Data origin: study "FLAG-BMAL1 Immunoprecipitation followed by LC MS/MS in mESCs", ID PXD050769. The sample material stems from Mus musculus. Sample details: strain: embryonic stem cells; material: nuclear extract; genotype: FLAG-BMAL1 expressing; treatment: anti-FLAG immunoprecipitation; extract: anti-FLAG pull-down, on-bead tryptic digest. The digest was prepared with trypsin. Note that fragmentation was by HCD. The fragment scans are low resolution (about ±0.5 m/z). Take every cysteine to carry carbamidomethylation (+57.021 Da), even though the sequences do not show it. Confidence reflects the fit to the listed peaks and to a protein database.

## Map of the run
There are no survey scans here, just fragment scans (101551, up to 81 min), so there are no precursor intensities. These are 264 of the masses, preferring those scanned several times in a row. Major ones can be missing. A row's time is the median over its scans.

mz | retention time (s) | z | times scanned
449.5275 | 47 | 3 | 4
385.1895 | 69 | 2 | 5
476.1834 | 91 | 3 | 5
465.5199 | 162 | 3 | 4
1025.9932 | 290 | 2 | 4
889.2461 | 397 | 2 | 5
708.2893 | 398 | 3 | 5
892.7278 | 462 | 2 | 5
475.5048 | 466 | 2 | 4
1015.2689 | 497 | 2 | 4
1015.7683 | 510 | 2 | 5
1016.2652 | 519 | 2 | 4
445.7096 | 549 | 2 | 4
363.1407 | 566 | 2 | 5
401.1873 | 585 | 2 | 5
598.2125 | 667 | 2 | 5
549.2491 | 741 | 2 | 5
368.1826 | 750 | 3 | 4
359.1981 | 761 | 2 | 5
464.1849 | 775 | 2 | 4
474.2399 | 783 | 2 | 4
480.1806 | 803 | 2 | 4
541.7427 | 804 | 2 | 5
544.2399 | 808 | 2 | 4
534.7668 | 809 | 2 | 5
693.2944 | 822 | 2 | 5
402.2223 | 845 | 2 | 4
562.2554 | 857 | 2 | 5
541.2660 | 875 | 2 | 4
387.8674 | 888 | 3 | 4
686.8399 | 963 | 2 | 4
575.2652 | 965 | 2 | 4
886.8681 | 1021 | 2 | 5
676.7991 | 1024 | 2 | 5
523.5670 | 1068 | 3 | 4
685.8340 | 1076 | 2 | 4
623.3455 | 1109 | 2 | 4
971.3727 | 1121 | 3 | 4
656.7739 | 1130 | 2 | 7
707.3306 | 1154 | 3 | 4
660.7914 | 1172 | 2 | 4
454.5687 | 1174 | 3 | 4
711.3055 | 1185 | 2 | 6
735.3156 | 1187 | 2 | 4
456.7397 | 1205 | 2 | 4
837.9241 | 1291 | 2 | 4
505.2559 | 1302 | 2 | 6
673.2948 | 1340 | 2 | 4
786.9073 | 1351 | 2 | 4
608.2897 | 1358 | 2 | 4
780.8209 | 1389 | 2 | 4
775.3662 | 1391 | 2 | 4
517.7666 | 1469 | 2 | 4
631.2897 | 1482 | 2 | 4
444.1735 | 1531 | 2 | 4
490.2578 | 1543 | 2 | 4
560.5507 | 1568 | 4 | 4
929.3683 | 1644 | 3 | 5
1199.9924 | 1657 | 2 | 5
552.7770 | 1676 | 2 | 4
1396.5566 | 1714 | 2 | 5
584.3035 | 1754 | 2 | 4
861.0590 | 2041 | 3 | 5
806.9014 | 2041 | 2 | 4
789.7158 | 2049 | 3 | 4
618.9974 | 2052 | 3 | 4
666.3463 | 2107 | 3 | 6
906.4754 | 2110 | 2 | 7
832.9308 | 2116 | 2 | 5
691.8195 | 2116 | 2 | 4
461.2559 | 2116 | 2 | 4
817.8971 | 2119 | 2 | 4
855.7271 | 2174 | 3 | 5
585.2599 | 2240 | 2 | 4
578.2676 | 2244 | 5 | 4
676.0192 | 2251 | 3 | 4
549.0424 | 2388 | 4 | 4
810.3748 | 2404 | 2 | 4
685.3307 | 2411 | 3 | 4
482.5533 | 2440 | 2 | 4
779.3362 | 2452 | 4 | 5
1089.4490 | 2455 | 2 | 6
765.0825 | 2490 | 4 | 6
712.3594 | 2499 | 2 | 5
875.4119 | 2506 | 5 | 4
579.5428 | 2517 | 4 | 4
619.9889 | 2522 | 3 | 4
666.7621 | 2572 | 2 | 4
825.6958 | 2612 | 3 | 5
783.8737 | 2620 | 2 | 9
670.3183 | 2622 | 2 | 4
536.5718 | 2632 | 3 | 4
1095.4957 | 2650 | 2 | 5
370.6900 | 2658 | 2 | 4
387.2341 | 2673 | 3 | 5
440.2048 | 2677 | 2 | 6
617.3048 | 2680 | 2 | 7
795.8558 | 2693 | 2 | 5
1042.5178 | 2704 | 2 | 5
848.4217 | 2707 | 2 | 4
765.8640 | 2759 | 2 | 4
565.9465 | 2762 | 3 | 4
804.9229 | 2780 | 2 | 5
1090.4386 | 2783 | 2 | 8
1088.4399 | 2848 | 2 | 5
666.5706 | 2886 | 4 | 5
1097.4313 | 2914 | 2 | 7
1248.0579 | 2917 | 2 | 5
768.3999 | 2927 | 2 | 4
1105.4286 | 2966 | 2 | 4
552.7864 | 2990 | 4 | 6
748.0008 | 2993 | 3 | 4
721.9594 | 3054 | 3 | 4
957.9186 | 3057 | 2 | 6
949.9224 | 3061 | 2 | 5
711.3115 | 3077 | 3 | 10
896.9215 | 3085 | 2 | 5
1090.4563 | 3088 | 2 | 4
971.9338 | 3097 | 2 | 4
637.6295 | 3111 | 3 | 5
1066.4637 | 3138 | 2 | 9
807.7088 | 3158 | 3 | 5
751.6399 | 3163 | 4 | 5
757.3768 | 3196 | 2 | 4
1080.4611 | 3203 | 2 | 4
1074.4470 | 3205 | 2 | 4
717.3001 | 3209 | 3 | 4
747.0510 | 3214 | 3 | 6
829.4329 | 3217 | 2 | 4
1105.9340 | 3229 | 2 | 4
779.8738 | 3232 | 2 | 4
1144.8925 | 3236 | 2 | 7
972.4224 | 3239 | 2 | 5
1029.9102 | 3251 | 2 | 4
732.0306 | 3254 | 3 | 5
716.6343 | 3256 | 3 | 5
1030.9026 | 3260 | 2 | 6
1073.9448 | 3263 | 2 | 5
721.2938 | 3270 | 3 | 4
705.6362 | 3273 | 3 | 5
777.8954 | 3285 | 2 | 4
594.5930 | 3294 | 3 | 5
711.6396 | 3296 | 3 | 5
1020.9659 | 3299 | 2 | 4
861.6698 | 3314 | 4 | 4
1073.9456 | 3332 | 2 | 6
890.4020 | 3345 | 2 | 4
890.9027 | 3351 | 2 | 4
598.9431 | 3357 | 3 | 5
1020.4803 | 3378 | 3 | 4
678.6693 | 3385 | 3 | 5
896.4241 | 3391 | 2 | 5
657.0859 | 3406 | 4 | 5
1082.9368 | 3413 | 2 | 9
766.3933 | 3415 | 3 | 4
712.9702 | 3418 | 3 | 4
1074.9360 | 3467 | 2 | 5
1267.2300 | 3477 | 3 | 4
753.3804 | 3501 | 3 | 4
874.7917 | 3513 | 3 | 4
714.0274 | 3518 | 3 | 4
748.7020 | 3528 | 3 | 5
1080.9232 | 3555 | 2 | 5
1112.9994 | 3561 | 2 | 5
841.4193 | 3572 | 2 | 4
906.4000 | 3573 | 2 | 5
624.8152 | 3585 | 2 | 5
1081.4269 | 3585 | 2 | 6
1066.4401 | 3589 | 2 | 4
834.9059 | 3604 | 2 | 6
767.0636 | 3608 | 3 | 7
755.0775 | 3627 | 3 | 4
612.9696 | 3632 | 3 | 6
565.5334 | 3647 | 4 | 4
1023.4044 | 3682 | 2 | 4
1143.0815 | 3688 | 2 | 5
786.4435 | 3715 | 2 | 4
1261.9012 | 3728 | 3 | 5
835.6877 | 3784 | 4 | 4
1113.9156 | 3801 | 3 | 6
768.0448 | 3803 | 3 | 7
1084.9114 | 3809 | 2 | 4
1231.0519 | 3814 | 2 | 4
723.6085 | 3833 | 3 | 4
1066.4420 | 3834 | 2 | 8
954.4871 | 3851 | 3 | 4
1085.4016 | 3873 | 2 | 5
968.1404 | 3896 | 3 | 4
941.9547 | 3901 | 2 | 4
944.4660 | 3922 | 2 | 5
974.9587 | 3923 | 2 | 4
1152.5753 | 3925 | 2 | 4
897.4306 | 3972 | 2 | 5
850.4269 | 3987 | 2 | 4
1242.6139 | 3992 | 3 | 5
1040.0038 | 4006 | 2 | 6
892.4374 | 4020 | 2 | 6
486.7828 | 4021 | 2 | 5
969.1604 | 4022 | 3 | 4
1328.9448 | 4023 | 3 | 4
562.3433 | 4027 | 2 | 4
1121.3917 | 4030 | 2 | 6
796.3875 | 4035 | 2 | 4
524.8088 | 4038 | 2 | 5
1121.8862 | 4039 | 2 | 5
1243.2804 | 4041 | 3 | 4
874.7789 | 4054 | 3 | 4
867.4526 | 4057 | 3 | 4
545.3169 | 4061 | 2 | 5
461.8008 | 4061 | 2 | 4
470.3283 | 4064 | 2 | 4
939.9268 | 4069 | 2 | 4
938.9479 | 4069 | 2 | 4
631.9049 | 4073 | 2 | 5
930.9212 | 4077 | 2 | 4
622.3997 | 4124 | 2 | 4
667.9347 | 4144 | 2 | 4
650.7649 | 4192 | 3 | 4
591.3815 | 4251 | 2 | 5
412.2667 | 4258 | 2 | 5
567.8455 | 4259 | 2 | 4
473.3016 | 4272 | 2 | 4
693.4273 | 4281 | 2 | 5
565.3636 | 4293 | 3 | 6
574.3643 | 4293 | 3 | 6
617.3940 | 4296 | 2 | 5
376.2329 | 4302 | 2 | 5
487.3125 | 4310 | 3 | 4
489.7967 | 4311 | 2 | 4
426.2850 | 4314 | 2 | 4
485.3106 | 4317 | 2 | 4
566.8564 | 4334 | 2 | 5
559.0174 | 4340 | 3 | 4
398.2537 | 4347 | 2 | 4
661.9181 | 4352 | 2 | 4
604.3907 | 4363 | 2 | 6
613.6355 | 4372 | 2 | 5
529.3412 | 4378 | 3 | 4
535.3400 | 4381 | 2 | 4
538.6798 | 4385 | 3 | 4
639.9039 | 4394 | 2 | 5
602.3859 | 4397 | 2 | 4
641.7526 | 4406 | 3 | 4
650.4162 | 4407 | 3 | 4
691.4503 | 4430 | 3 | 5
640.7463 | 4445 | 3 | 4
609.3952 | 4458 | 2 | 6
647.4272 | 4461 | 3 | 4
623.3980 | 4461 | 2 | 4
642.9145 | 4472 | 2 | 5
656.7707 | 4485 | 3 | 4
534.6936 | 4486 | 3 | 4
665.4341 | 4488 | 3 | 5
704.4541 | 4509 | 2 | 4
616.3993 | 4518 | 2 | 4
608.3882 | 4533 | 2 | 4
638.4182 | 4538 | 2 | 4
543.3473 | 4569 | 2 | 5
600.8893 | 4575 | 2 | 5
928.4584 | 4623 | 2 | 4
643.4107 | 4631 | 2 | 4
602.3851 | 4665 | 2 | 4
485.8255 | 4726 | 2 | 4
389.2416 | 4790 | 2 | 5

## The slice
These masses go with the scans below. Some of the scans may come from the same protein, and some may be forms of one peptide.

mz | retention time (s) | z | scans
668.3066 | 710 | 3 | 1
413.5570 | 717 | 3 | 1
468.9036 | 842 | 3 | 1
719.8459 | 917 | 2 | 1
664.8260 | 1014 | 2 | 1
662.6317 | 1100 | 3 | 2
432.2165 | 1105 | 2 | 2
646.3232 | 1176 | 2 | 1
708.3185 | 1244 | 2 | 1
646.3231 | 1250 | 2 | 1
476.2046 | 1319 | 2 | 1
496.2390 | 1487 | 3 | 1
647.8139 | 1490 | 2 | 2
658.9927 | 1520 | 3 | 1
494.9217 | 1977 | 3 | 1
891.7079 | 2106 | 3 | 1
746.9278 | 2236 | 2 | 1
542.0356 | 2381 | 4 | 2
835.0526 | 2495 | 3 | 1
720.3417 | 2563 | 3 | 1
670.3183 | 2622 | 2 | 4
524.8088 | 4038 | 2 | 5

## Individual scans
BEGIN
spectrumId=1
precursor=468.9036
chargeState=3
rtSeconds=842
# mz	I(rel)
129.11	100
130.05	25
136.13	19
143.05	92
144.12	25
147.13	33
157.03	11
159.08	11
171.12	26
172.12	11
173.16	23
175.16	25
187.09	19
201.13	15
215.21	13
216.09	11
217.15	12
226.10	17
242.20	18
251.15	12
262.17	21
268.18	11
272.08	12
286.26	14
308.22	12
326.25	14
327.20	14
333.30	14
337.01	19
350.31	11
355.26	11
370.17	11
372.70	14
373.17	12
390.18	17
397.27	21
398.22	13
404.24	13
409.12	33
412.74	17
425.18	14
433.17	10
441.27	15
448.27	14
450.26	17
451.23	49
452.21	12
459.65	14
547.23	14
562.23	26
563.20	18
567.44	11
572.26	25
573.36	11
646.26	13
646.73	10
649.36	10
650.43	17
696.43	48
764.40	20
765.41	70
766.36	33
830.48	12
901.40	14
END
Labelled peaks:
147.13: y1 +K
262.17: y2 +D
830.48: y7
901.40: y8 +A
451.23: y8^2
646.26: y12^2
201.13: b2 +IS
129.11: y1-H2O
173.16: a2
572.26: y5 or b11^2
Best match: ISTTTAEEPGRDK 90%

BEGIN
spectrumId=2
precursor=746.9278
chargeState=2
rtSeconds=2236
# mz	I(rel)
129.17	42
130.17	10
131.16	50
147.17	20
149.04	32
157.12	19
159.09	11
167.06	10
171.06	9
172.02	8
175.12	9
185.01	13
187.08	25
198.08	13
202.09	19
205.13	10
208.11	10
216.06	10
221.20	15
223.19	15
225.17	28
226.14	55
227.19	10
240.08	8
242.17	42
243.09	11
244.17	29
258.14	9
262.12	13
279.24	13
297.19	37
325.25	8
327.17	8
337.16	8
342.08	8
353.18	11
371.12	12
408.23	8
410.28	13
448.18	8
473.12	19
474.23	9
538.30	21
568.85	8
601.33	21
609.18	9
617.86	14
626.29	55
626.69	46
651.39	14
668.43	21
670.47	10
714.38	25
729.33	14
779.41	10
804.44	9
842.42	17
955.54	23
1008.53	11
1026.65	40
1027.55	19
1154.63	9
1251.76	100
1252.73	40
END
Labelled peaks:
147.17: y1 +K
244.17: y2 +P
601.33: y5 +QTQ
714.38: y6 +I
842.42: y7 +Q
955.54: y8 +L
1026.65: y9 +A
1154.63: y10 +Q
1251.76: y11 +P
626.29: y11^2
242.17: b2 +IQ
538.30: b5 +PQA
651.39: b6 +L
779.41: b7 +Q
129.17: y1-H2O
226.14: y2-H2O
225.17: b2-NH3
1027.55: y9 iso1
1252.73: y11 iso1
Best match: IQPQALQIQTQPK 99%

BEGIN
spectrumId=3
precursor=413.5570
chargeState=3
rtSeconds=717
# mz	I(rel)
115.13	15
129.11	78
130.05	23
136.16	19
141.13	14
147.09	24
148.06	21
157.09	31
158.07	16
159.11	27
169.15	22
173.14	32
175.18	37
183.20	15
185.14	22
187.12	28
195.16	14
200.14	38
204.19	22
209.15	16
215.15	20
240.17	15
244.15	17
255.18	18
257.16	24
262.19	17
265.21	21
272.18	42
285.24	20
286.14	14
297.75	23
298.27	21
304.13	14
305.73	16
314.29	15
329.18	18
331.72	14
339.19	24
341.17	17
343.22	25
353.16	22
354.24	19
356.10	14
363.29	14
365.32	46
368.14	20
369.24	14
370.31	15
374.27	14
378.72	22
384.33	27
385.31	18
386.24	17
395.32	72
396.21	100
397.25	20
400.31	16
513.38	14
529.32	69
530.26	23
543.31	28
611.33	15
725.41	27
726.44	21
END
Labelled peaks:
175.18: y1 +R
272.18: y2 +P
400.31: y3 +Q
529.32: y4 +E
725.41: y6 +PV
363.29: y6^2
185.14: b2 +SP
513.38: b5 +AKE
257.16: b5^2
255.18: y2-NH3
157.09: a2
305.73: b6^2 or y5-H2O^2
384.33: b4 or y10^3
530.26: y4 iso1
Best match: SPAKEPVEQPR with an M+1 precursor 99%

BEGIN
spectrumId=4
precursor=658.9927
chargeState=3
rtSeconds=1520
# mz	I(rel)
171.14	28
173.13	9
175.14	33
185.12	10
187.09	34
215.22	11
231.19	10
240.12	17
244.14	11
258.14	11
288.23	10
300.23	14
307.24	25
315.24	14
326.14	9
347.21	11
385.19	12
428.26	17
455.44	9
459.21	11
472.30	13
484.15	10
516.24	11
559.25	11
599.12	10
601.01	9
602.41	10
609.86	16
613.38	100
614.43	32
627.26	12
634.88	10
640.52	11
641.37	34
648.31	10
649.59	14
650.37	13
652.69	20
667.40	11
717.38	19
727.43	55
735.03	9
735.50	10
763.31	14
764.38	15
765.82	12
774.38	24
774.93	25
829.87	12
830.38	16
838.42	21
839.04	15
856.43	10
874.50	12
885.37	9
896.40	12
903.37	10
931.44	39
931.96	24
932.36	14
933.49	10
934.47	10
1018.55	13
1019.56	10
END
Labelled peaks:
175.14: y1 +R
288.23: y2 +L
459.21: y4 +GN
516.24: y5 +G
613.38: y6 +P
307.24: y6^2
727.43: y7 +N
1018.55: y9 +YK
717.38: y13^2
774.38: y14^2 +N
931.44: y17^2 +GEQ
171.14: b2 +LG
300.23: b3 +E
428.26: b4 +Q
602.41: y11^2 or y16^3
838.42: y15^2 or y8-NH3
614.43: y6 iso1
1019.56: y9 iso1
Best match: LGEQNTENAYKNPGGNLR 99%

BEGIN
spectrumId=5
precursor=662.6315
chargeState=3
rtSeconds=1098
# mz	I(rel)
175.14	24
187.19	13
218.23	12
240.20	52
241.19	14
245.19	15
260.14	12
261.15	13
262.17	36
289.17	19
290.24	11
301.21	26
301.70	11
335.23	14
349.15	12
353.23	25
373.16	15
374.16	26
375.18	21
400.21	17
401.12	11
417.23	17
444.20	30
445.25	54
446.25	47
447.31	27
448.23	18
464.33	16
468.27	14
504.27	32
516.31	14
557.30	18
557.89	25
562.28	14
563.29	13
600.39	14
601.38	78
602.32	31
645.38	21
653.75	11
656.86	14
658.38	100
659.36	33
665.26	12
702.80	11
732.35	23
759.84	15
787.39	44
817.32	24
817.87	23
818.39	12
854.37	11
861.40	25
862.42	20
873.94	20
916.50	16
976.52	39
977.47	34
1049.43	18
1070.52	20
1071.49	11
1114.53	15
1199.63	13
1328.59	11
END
Labelled peaks:
175.14: y1 +R
417.23: y3 +NQ
504.27: y4 +S
601.38: y5 +P
301.21: y5^2
658.38: y6 +G
787.39: y7 +E
916.50: y8 +E
702.80: y12^2
759.84: y13^2 +D
817.32: y14^2 +D
873.94: y15^2 +I
240.20: b2 +(pyro)-QK
353.23: b3 +I
468.27: b4 +D
854.37: b7 +DRD
1070.52: b9 +SE
1199.63: b10 +E
600.39: b10^2
1328.59: b11 +E
665.26: b11^2
562.28: b15^3
400.21: y3-NH3
1114.53: y10-H2O
557.89: y10-H2O^2
335.23: b3-H2O
656.86: parent-H2O^3
602.32: y5 iso1
659.36: y6 iso1
1071.49: b9 iso1
Best match: (pyro)-QKIDDRDSEEEGPSNQR 99%

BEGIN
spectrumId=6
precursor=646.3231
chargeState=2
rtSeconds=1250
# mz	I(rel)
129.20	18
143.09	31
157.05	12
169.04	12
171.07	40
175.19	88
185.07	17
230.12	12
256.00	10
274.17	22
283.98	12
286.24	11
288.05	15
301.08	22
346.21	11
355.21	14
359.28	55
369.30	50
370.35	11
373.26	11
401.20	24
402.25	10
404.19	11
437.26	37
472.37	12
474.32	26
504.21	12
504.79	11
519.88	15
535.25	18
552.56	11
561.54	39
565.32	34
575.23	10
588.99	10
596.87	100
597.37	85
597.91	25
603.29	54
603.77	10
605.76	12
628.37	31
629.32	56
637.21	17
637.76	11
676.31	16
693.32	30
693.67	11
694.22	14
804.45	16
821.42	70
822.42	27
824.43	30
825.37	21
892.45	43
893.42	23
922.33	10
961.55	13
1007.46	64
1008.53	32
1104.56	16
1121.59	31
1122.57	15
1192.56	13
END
Labelled peaks:
175.19: y1 +R
274.17: y2 +V
437.26: y3 +Y
565.32: y4 +Q
693.32: y5 +Q
821.42: y6 +Q
892.45: y7 +A
1007.46: y8 +N(deam)
504.21: y8^2
1121.59: y9 +N
561.54: y9^2
1192.56: y10 +A
596.87: y10^2
171.07: b2 +VA
157.05: y1-H2O
676.31: y5-NH3
143.09: a2
637.21: parent-H2O^2
822.42: y6 iso1
893.42: y7 iso1
1008.53: y8 iso1
1122.57: y9 iso1
Best match: VANN(deam)AQQQYVR 90%; VAN(deam)NAQQQYVR 5%

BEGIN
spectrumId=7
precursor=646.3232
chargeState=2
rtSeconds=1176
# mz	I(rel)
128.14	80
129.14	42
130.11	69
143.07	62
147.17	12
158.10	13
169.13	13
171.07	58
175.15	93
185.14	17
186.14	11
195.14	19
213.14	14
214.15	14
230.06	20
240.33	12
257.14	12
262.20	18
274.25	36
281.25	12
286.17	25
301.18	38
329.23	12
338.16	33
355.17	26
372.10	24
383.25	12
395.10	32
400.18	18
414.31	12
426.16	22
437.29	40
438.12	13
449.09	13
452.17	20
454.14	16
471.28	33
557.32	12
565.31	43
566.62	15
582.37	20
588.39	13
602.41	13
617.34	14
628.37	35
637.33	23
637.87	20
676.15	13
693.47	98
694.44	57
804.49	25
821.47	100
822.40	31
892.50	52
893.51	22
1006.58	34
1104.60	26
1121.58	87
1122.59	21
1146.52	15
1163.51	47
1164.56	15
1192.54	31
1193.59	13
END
Same precursor as scan 6. A modification may sit on another residue here, which would move the fragments between the two sites. Recurring here: scan 6's y2, y3, y4, y5, y6, y7, y9 and y10.
Labelled peaks:
175.15: y1 +R
274.25: y2 +V
437.29: y3 +Y
565.31: y4 +Q
693.47: y5 +Q
821.47: y6 +Q
892.50: y7 +A
1006.58: y8 +N
1121.58: y9 +N(deam)
1192.54: y10 +A
171.07: b2 +VA
286.17: b3 +N(deam)
400.18: b4 +N
471.28: b5 +A
158.10: y1-NH3
257.14: y2-NH3
383.25: b4-NH3
454.14: b5-NH3
582.37: b6-NH3
143.07: a2
637.33: parent-H2O^2
438.12: y3 iso1
694.44: y5 iso1
822.40: y6 iso1
893.51: y7 iso1
1122.59: y9 iso1
1193.59: y10 iso1
Best match: VAN(deam)NAQQQYVR 98%

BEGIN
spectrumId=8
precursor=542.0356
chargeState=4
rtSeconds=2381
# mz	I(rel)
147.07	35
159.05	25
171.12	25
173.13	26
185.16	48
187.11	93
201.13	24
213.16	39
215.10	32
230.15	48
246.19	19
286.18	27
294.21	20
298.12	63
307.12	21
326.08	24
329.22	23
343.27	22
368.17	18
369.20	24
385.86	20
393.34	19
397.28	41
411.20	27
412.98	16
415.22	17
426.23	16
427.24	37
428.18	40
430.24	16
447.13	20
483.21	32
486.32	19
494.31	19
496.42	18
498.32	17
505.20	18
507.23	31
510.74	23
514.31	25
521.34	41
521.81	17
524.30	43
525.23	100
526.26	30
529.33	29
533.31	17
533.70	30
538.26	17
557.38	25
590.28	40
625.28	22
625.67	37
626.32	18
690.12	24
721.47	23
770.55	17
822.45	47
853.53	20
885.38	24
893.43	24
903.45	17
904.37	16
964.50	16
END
Labelled peaks:
147.07: y1 +K
294.21: y2 +F
964.50: y8
590.28: y10^2 +QS
625.67: y11^2 +A
329.22: b3 +IKS
286.18: b5^2 +LE
557.38: b10^2
Best match: IKSLEDDLAQSQNLVSEFK with an M+1 precursor 95%

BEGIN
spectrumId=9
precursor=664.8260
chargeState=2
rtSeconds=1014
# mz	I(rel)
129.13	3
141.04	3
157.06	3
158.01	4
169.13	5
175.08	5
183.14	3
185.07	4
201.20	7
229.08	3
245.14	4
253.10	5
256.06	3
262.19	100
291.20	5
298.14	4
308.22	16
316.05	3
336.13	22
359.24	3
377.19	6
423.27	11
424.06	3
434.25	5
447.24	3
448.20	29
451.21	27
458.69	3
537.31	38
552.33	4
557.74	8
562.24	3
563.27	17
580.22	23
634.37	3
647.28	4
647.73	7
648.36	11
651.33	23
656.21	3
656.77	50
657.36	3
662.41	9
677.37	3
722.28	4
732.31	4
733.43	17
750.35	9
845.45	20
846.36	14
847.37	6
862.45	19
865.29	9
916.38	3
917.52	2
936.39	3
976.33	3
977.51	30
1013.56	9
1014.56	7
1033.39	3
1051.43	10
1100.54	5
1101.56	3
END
Labelled peaks:
175.08: y1 +R
262.19: y2 +S
448.20: y4 +GE
677.37: y6 +TQ
845.45: y8 +PA
423.27: y8^2
916.38: y9 +A
1013.56: y10 +P
1100.54: y11 +S
229.08: b2 +EV
316.05: b3 +S
157.06: y1-H2O
245.14: y2-NH3
298.14: b3-H2O
563.27: b6-H2O
634.37: b7-H2O
201.20: a2
656.77: parent-NH3^2
917.52: y9 iso1
1014.56: y10 iso1
1101.56: y11 iso1
Best match: EVSPAPATQGESR 99%

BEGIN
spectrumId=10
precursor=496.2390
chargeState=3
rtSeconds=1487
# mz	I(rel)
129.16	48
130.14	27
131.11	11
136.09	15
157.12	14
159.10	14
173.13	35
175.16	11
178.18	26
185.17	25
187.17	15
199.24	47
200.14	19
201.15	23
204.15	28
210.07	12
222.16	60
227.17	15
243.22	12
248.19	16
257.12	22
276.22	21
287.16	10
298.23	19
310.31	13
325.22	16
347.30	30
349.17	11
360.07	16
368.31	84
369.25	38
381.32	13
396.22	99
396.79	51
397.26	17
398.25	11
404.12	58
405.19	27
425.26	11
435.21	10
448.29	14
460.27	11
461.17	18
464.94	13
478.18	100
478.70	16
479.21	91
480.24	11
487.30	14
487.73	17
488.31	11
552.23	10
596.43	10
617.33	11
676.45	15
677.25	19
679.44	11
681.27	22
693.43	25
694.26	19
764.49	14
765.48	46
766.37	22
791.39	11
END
Labelled peaks:
175.16: y1 +R
276.22: y2 +T
552.23: y4 +M(ox)E
681.27: y5 +E
693.43: b6
404.12: b7^2 +I
157.12: y1-H2O
347.30: b3 or b6^2
Best match: MKSQAFIEM(ox)ETR 99%

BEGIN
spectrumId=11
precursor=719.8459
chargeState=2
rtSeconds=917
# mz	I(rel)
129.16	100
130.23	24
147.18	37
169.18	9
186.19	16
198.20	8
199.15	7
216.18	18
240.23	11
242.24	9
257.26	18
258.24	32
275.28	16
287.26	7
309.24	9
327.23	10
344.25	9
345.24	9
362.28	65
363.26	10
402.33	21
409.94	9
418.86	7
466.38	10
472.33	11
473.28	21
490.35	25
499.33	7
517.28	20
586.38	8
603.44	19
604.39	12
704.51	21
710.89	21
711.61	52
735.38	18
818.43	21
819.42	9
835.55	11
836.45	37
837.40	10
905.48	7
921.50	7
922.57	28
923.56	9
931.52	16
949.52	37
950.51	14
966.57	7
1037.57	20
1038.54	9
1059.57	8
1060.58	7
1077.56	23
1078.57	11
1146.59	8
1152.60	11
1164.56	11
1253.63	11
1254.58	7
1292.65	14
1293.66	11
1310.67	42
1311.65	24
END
Labelled peaks:
147.18: y1 +K
275.28: y2 +Q
362.28: y3 +S
490.35: y4 +Q
603.44: y5 +L
704.51: y6 +T
835.55: y7 +M
922.57: y8 +S
1037.57: y9 +D
1152.60: y10 +D
1253.63: y11 +T
1310.67: y12 +G
186.19: b2 +KG
287.26: b3 +T
402.33: b4 +D
517.28: b5 +D
735.38: b7 +SM
836.45: b8 +T
949.52: b9 +L
1077.56: b10 +Q
1164.56: b11 +S
1292.65: b12 +Q
129.16: y1-H2O
257.26: y2-H2O
258.24: y2-NH3
344.25: y3-H2O
472.33: y4-H2O
473.28: y4-NH3
905.48: y8-NH3
169.18: b2-NH3
499.33: b5-H2O
818.43: b8-H2O
931.52: b9-H2O
1059.57: b10-H2O
1146.59: b11-H2O
921.50: a9
710.89: parent-H2O^2
363.26: y3 iso1
837.40: b8 iso1
923.56: y8 iso1
950.51: b9 iso1
1038.54: y9 iso1
1078.57: b10 iso1
1254.58: y11 iso1
1311.65: y12 iso1
Best match: KGTDDSMTLQSQK 99%

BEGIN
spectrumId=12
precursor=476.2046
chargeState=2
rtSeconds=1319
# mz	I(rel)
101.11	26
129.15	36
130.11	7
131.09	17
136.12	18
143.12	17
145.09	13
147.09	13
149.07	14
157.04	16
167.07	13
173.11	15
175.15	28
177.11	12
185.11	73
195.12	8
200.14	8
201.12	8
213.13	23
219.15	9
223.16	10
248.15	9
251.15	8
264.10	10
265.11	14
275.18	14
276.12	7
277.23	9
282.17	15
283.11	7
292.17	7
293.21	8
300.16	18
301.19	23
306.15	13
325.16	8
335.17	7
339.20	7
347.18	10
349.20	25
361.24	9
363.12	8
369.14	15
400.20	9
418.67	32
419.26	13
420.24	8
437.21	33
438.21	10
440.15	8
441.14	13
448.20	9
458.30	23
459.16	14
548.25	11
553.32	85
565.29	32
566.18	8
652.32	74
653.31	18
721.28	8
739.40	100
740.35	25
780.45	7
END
Labelled peaks:
175.15: y1 +R
306.15: y2 +M
437.21: y3 +M
565.29: y4 +Q
652.32: y5 +S
739.40: y6 +S
418.67: y7^2 +P
213.13: b2 +DP
300.16: b3 +S
419.26: y3-H2O
548.25: y4-NH3
195.12: b2-H2O
282.17: b3-H2O
369.14: b4-H2O
185.11: a2
438.21: y3 iso1
566.18: y4 iso1
653.31: y5 iso1
740.35: y6 iso1
Best match: DPSSQMMR 99%

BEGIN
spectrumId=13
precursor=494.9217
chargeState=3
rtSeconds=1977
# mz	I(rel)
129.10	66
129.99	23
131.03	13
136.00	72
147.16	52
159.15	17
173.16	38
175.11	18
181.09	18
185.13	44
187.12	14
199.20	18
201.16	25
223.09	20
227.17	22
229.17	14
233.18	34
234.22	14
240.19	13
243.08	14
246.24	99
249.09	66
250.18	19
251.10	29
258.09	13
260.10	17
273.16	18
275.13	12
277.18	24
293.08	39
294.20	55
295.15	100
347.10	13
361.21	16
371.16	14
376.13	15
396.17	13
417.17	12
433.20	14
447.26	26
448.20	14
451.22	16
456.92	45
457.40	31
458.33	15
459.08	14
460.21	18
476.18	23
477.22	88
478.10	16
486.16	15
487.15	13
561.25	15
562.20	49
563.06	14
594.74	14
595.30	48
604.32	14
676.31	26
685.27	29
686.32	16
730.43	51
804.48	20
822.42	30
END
Labelled peaks:
147.16: y1 +K
246.24: y2 +V
361.21: y3 +D
277.18: b2 +LY
562.20: b9^2
129.10: y1-H2O
249.09: a2
136.00: Imm-Y
Best match: LYQSMKEELDVK 99%

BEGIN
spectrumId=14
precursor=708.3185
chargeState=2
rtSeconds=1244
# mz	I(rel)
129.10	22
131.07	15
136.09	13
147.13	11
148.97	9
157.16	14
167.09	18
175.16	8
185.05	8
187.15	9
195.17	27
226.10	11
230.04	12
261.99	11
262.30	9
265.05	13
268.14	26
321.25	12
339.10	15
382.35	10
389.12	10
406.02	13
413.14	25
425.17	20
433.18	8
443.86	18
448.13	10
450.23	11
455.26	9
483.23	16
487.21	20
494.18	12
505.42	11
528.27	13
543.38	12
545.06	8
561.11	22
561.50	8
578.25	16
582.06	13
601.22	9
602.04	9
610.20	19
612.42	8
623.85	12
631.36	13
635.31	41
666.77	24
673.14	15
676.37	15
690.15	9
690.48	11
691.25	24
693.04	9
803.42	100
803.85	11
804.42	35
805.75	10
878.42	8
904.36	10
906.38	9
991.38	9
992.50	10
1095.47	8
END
Labelled peaks:
147.13: y1 +K
321.25: y3 +SS
450.23: y4 +E
578.25: y5 +Q
803.42: y7 +PQ
904.36: y8 +T
991.38: y9 +S
545.06: y10^2 +P
425.17: b4
1095.47: b10
129.10: y1-H2O
433.18: y4-NH3
195.17: b2-H2O
494.18: b5-H2O
185.05: a2
Best match: (pyro)-QTDPSTPQQESSK 99%

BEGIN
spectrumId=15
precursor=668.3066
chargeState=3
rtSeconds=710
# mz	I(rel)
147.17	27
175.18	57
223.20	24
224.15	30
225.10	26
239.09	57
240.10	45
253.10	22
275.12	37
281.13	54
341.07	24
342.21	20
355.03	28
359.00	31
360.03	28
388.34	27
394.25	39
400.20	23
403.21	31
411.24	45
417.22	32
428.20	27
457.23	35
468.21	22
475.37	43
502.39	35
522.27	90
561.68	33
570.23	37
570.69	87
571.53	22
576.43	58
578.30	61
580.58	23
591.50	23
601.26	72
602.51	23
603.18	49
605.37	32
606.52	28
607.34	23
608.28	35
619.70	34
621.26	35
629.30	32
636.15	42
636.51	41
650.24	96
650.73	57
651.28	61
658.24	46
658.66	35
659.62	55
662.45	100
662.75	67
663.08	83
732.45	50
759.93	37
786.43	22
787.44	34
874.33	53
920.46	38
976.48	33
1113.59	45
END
Relative to scan 5, the neutral mass is about 17.03 Da heavier. Shared peaks include that scan's y1, y3, y5, y6, y7, y13^2 and y15^2.
Labelled peaks:
175.18: y1 +R
417.22: y3 +NQ
601.26: y5 +PS
658.24: y6 +G
787.44: y7 +E
759.93: y13^2
874.33: y15^2 +ID
400.20: y3-NH3
468.21: b4-NH3 or b12^3
662.45: parent-H2O^3
Best match: QKIDDRDSEEEGPSNQR 99%

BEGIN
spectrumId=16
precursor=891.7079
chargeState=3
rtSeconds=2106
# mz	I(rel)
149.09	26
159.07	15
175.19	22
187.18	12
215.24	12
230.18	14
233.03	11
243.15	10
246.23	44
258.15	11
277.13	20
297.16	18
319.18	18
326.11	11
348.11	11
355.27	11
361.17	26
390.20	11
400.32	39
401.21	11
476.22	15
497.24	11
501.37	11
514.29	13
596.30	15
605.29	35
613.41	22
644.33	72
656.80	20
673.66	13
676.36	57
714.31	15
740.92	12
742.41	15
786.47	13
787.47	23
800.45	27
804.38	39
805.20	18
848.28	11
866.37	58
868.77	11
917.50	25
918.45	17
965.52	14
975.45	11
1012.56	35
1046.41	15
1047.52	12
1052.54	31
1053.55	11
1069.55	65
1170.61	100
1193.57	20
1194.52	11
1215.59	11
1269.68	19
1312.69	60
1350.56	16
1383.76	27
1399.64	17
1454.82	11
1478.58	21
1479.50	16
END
Labelled peaks:
175.19: y1 +R
246.23: y2 +A
361.17: y3 +D
476.22: y4 +D
605.29: y5 +E
676.36: y6 +A
804.38: y7 +Q
917.50: y8 +I
1046.41: y9 +E
1193.57: y10 +F
159.07: b2 +TG
230.18: b3 +A
975.45: b10
1478.58: b15
805.20: y7 iso1
918.45: y8 iso1
1047.52: y9 iso1
1194.52: y10 iso1
1479.50: b15 iso1
Best match: TGASQGRDSDSDDGEFEIQAEDDAR with an M+2 precursor 99%

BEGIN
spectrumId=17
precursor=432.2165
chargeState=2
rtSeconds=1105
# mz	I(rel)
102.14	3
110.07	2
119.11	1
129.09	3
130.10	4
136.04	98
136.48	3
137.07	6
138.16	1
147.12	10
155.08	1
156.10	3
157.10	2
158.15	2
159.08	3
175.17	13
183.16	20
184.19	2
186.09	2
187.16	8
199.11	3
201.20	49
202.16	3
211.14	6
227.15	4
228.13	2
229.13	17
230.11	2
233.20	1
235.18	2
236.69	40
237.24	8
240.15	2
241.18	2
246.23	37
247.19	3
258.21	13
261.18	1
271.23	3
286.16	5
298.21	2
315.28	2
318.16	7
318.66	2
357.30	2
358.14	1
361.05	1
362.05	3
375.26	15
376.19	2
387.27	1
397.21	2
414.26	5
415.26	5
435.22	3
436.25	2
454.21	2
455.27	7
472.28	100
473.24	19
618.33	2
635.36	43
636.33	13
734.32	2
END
Labelled peaks:
175.17: y1 +R
246.23: y2 +A
375.26: y3 +E
472.28: y4 +P
236.69: y4^2
635.36: y5 +Y
318.16: y5^2
229.13: b2 +EV
357.30: y3-H2O
454.21: y4-H2O
455.27: y4-NH3
211.14: b2-H2O
102.14: a1
201.20: a2
136.04: Imm-Y
376.19: y3 iso1
473.24: y4 iso1
636.33: y5 iso1
Best match: EVYPEAR 95%

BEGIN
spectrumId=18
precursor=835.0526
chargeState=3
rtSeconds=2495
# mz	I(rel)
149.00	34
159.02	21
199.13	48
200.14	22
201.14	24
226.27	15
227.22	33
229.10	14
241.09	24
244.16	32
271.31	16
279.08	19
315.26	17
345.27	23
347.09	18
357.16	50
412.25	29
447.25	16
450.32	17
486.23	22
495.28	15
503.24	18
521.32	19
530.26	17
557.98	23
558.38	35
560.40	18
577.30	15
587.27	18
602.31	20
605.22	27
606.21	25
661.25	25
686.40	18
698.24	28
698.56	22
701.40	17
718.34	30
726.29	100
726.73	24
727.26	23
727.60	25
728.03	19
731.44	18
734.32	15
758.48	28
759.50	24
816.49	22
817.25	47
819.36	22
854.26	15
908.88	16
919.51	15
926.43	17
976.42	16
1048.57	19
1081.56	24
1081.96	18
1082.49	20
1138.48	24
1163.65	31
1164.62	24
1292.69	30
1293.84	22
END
Labelled peaks:
244.16: y2 +PK
345.27: y3 +T
605.22: y5 +ME
718.34: y6 +I
1048.57: y10
1163.65: y11 +N(deam)
1292.69: y12 +E
229.10: b5^2
558.38: b6 +T
726.29: b8 +PA
412.25: b9^2 +P
226.27: y2-H2O
227.22: y2-NH3
587.27: y5-H2O
701.40: y6-NH3
530.26: a6
1164.62: y11 iso1
1293.84: y12 iso1
Best match: GRDAGTPAPMQEEN(deam)GTTAIMETPK 98%

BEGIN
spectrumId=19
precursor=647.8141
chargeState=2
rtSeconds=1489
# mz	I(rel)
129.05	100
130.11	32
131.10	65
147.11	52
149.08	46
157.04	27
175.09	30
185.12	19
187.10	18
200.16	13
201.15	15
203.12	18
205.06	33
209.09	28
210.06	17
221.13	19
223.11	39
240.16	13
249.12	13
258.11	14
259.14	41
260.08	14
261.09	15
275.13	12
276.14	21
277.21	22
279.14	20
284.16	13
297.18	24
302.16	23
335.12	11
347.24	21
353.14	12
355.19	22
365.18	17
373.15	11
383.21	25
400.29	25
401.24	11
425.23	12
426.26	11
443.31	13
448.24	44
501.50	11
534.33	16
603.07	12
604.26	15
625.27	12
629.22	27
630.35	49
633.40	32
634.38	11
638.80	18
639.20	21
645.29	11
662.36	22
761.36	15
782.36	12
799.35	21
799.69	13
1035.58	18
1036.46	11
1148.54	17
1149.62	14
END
Labelled peaks:
147.11: y1 +K
534.33: y4 +CNL
662.36: y5 +Q
799.35: y6 +H
400.29: y6^2
209.09: b2 +(pyro)-QP
383.21: b4 +SS
633.40: b6 +LH
761.36: b7 +Q
1035.58: b9 +CN
1148.54: b10 +L
129.05: y1-H2O
645.29: y5-NH3
782.36: y6-NH3
279.14: b3-NH3
365.18: b4-H2O
355.19: a4
638.80: parent-H2O^2
634.38: b6 iso1
1036.46: b9 iso1
1149.62: b10 iso1
Best match: (pyro)-QPSSLHQCNLK 99%

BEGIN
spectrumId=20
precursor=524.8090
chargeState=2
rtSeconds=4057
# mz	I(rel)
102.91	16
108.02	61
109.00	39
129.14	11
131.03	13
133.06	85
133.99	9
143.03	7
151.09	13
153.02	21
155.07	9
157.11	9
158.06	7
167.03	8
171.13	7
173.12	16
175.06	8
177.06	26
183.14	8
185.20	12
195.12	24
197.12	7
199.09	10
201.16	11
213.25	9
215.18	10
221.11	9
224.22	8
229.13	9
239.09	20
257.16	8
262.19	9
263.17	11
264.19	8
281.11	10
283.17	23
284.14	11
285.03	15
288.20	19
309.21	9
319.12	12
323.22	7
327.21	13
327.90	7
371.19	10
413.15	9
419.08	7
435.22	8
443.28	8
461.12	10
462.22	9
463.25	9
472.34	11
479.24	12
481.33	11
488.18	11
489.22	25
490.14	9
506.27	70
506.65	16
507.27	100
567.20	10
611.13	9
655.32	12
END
Labelled peaks: none
Best match: unassigned

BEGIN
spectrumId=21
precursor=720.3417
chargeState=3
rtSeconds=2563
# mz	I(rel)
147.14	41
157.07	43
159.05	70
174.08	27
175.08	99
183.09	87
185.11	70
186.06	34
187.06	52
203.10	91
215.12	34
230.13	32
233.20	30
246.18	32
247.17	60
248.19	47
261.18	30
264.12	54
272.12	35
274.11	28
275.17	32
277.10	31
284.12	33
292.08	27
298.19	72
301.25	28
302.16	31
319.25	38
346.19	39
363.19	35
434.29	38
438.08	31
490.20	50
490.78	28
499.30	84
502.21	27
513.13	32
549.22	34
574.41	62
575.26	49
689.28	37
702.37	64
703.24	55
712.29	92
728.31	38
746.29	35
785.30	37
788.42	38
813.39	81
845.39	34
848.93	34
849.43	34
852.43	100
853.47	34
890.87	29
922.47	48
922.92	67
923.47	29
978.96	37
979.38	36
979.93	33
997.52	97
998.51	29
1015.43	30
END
Labelled peaks:
175.08: y1 +R
852.43: y7
728.31: y13^2
848.93: y15^2 +EI
922.92: y16^2 +F
978.96: y17^2 +I
203.10: b2 +TT
746.29: b14^2
157.07: y1-H2O
853.47: y7 iso1
Best match: TTIFEINASSKDPSSQM(ox)MR 60%; TTIFEINASSKDPSSQMM(ox)R 40%

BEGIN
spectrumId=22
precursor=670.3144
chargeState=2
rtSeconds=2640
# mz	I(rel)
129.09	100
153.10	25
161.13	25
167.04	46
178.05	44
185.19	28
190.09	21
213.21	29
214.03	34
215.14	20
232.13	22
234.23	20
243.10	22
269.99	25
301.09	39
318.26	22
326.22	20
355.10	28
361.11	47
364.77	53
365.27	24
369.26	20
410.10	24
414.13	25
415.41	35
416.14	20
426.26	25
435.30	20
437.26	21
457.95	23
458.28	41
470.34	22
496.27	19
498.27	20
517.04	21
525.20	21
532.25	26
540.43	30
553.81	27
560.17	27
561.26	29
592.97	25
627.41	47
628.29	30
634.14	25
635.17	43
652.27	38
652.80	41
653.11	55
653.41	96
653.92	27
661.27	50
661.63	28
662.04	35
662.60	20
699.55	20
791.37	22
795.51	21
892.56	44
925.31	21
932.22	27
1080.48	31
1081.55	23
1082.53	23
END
Labelled peaks:
361.11: y3 +TIK
561.26: y5 +LS
791.37: y7 +DD
892.56: y8 +T
1080.48: y10 +GM
129.09: y1-H2O
243.10: b2-NH3
532.25: b5-NH3
232.13: a2
661.27: parent-H2O^2
1081.55: y10 iso1
Best match: QMGMTDDLSTIK 90%

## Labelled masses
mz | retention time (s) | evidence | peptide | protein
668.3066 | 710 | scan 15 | QKIDDRDSEEEGPSNQR | Ddx54
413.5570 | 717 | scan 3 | SPAKEPVEQPR with an M+1 precursor | Spen
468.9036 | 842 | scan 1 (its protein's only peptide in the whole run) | ISTTTAEEPGRDK | Tbx3 (rests on one peptide)
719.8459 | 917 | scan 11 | KGTDDSMTLQSQK | Sap18
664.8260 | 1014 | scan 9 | EVSPAPATQGESR | Phrf1
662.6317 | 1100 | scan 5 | (pyro)-QKIDDRDSEEEGPSNQR | Ddx54
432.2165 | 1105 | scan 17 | EVYPEAR | Sap18
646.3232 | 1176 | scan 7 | VAN(deam)NAQQQYVR | Ddx54
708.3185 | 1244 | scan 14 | (pyro)-QTDPSTPQQESSK | Cdk13
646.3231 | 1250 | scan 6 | VANN(deam)AQQQYVR (site uncertain) | Ddx54
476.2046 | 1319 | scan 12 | DPSSQMMR | Ddx54
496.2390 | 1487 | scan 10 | MKSQAFIEM(ox)ETR | Matr3
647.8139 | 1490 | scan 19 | (pyro)-QPSSLHQCNLK | Sgo2a
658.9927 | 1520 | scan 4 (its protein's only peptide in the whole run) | LGEQNTENAYKNPGGNLR | Zfp617 (rests on one peptide)
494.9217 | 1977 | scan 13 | LYQSMKEELDVK | Mki67
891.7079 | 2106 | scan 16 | TGASQGRDSDSDDGEFEIQAEDDAR with an M+2 precursor | Ddx54
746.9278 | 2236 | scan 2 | IQPQALQIQTQPK | Ciz1
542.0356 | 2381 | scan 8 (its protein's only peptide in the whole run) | IKSLEDDLAQSQNLVSEFK with an M+1 precursor | Dst (rests on one peptide)
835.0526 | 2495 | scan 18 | GRDAGTPAPMQEEN(deam)GTTAIMETPK | Mki67
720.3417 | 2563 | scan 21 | TTIFEINASSKDPSSQM(ox)MR (site uncertain) | Ddx54
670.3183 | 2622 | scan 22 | QMGMTDDLSTIK | Cdk13
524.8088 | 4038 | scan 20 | unknown | -

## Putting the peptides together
- Scans 5, 6, 7, 12, 15, 16 and 21: 5 peptides of ATP-dependent RNA helicase DDX54 (Ddx54, Q8K4L0). These scans cover residues 30-54, 512-522, 574-592 and 767-783 of its 874 residues.
- Scans 11 and 17: 2 peptides of Histone deacetylase complex subunit SAP18 (Sap18, O55128). These scans cover residues 75-81 and 114-126 of its 153 residues.
- Scans 13 and 18: 2 peptides of Proliferation marker protein Ki-67 (Mki67, E9PVX6). These scans cover residues 231-242 and 1863-1886 of its 3177 residues.
- Scans 14 and 22: 2 peptides of Cyclin-dependent kinase 13 (Cdk13, Q69ZA1). These scans cover residues 1030-1041 and 1142-1154 of its 1511 residues.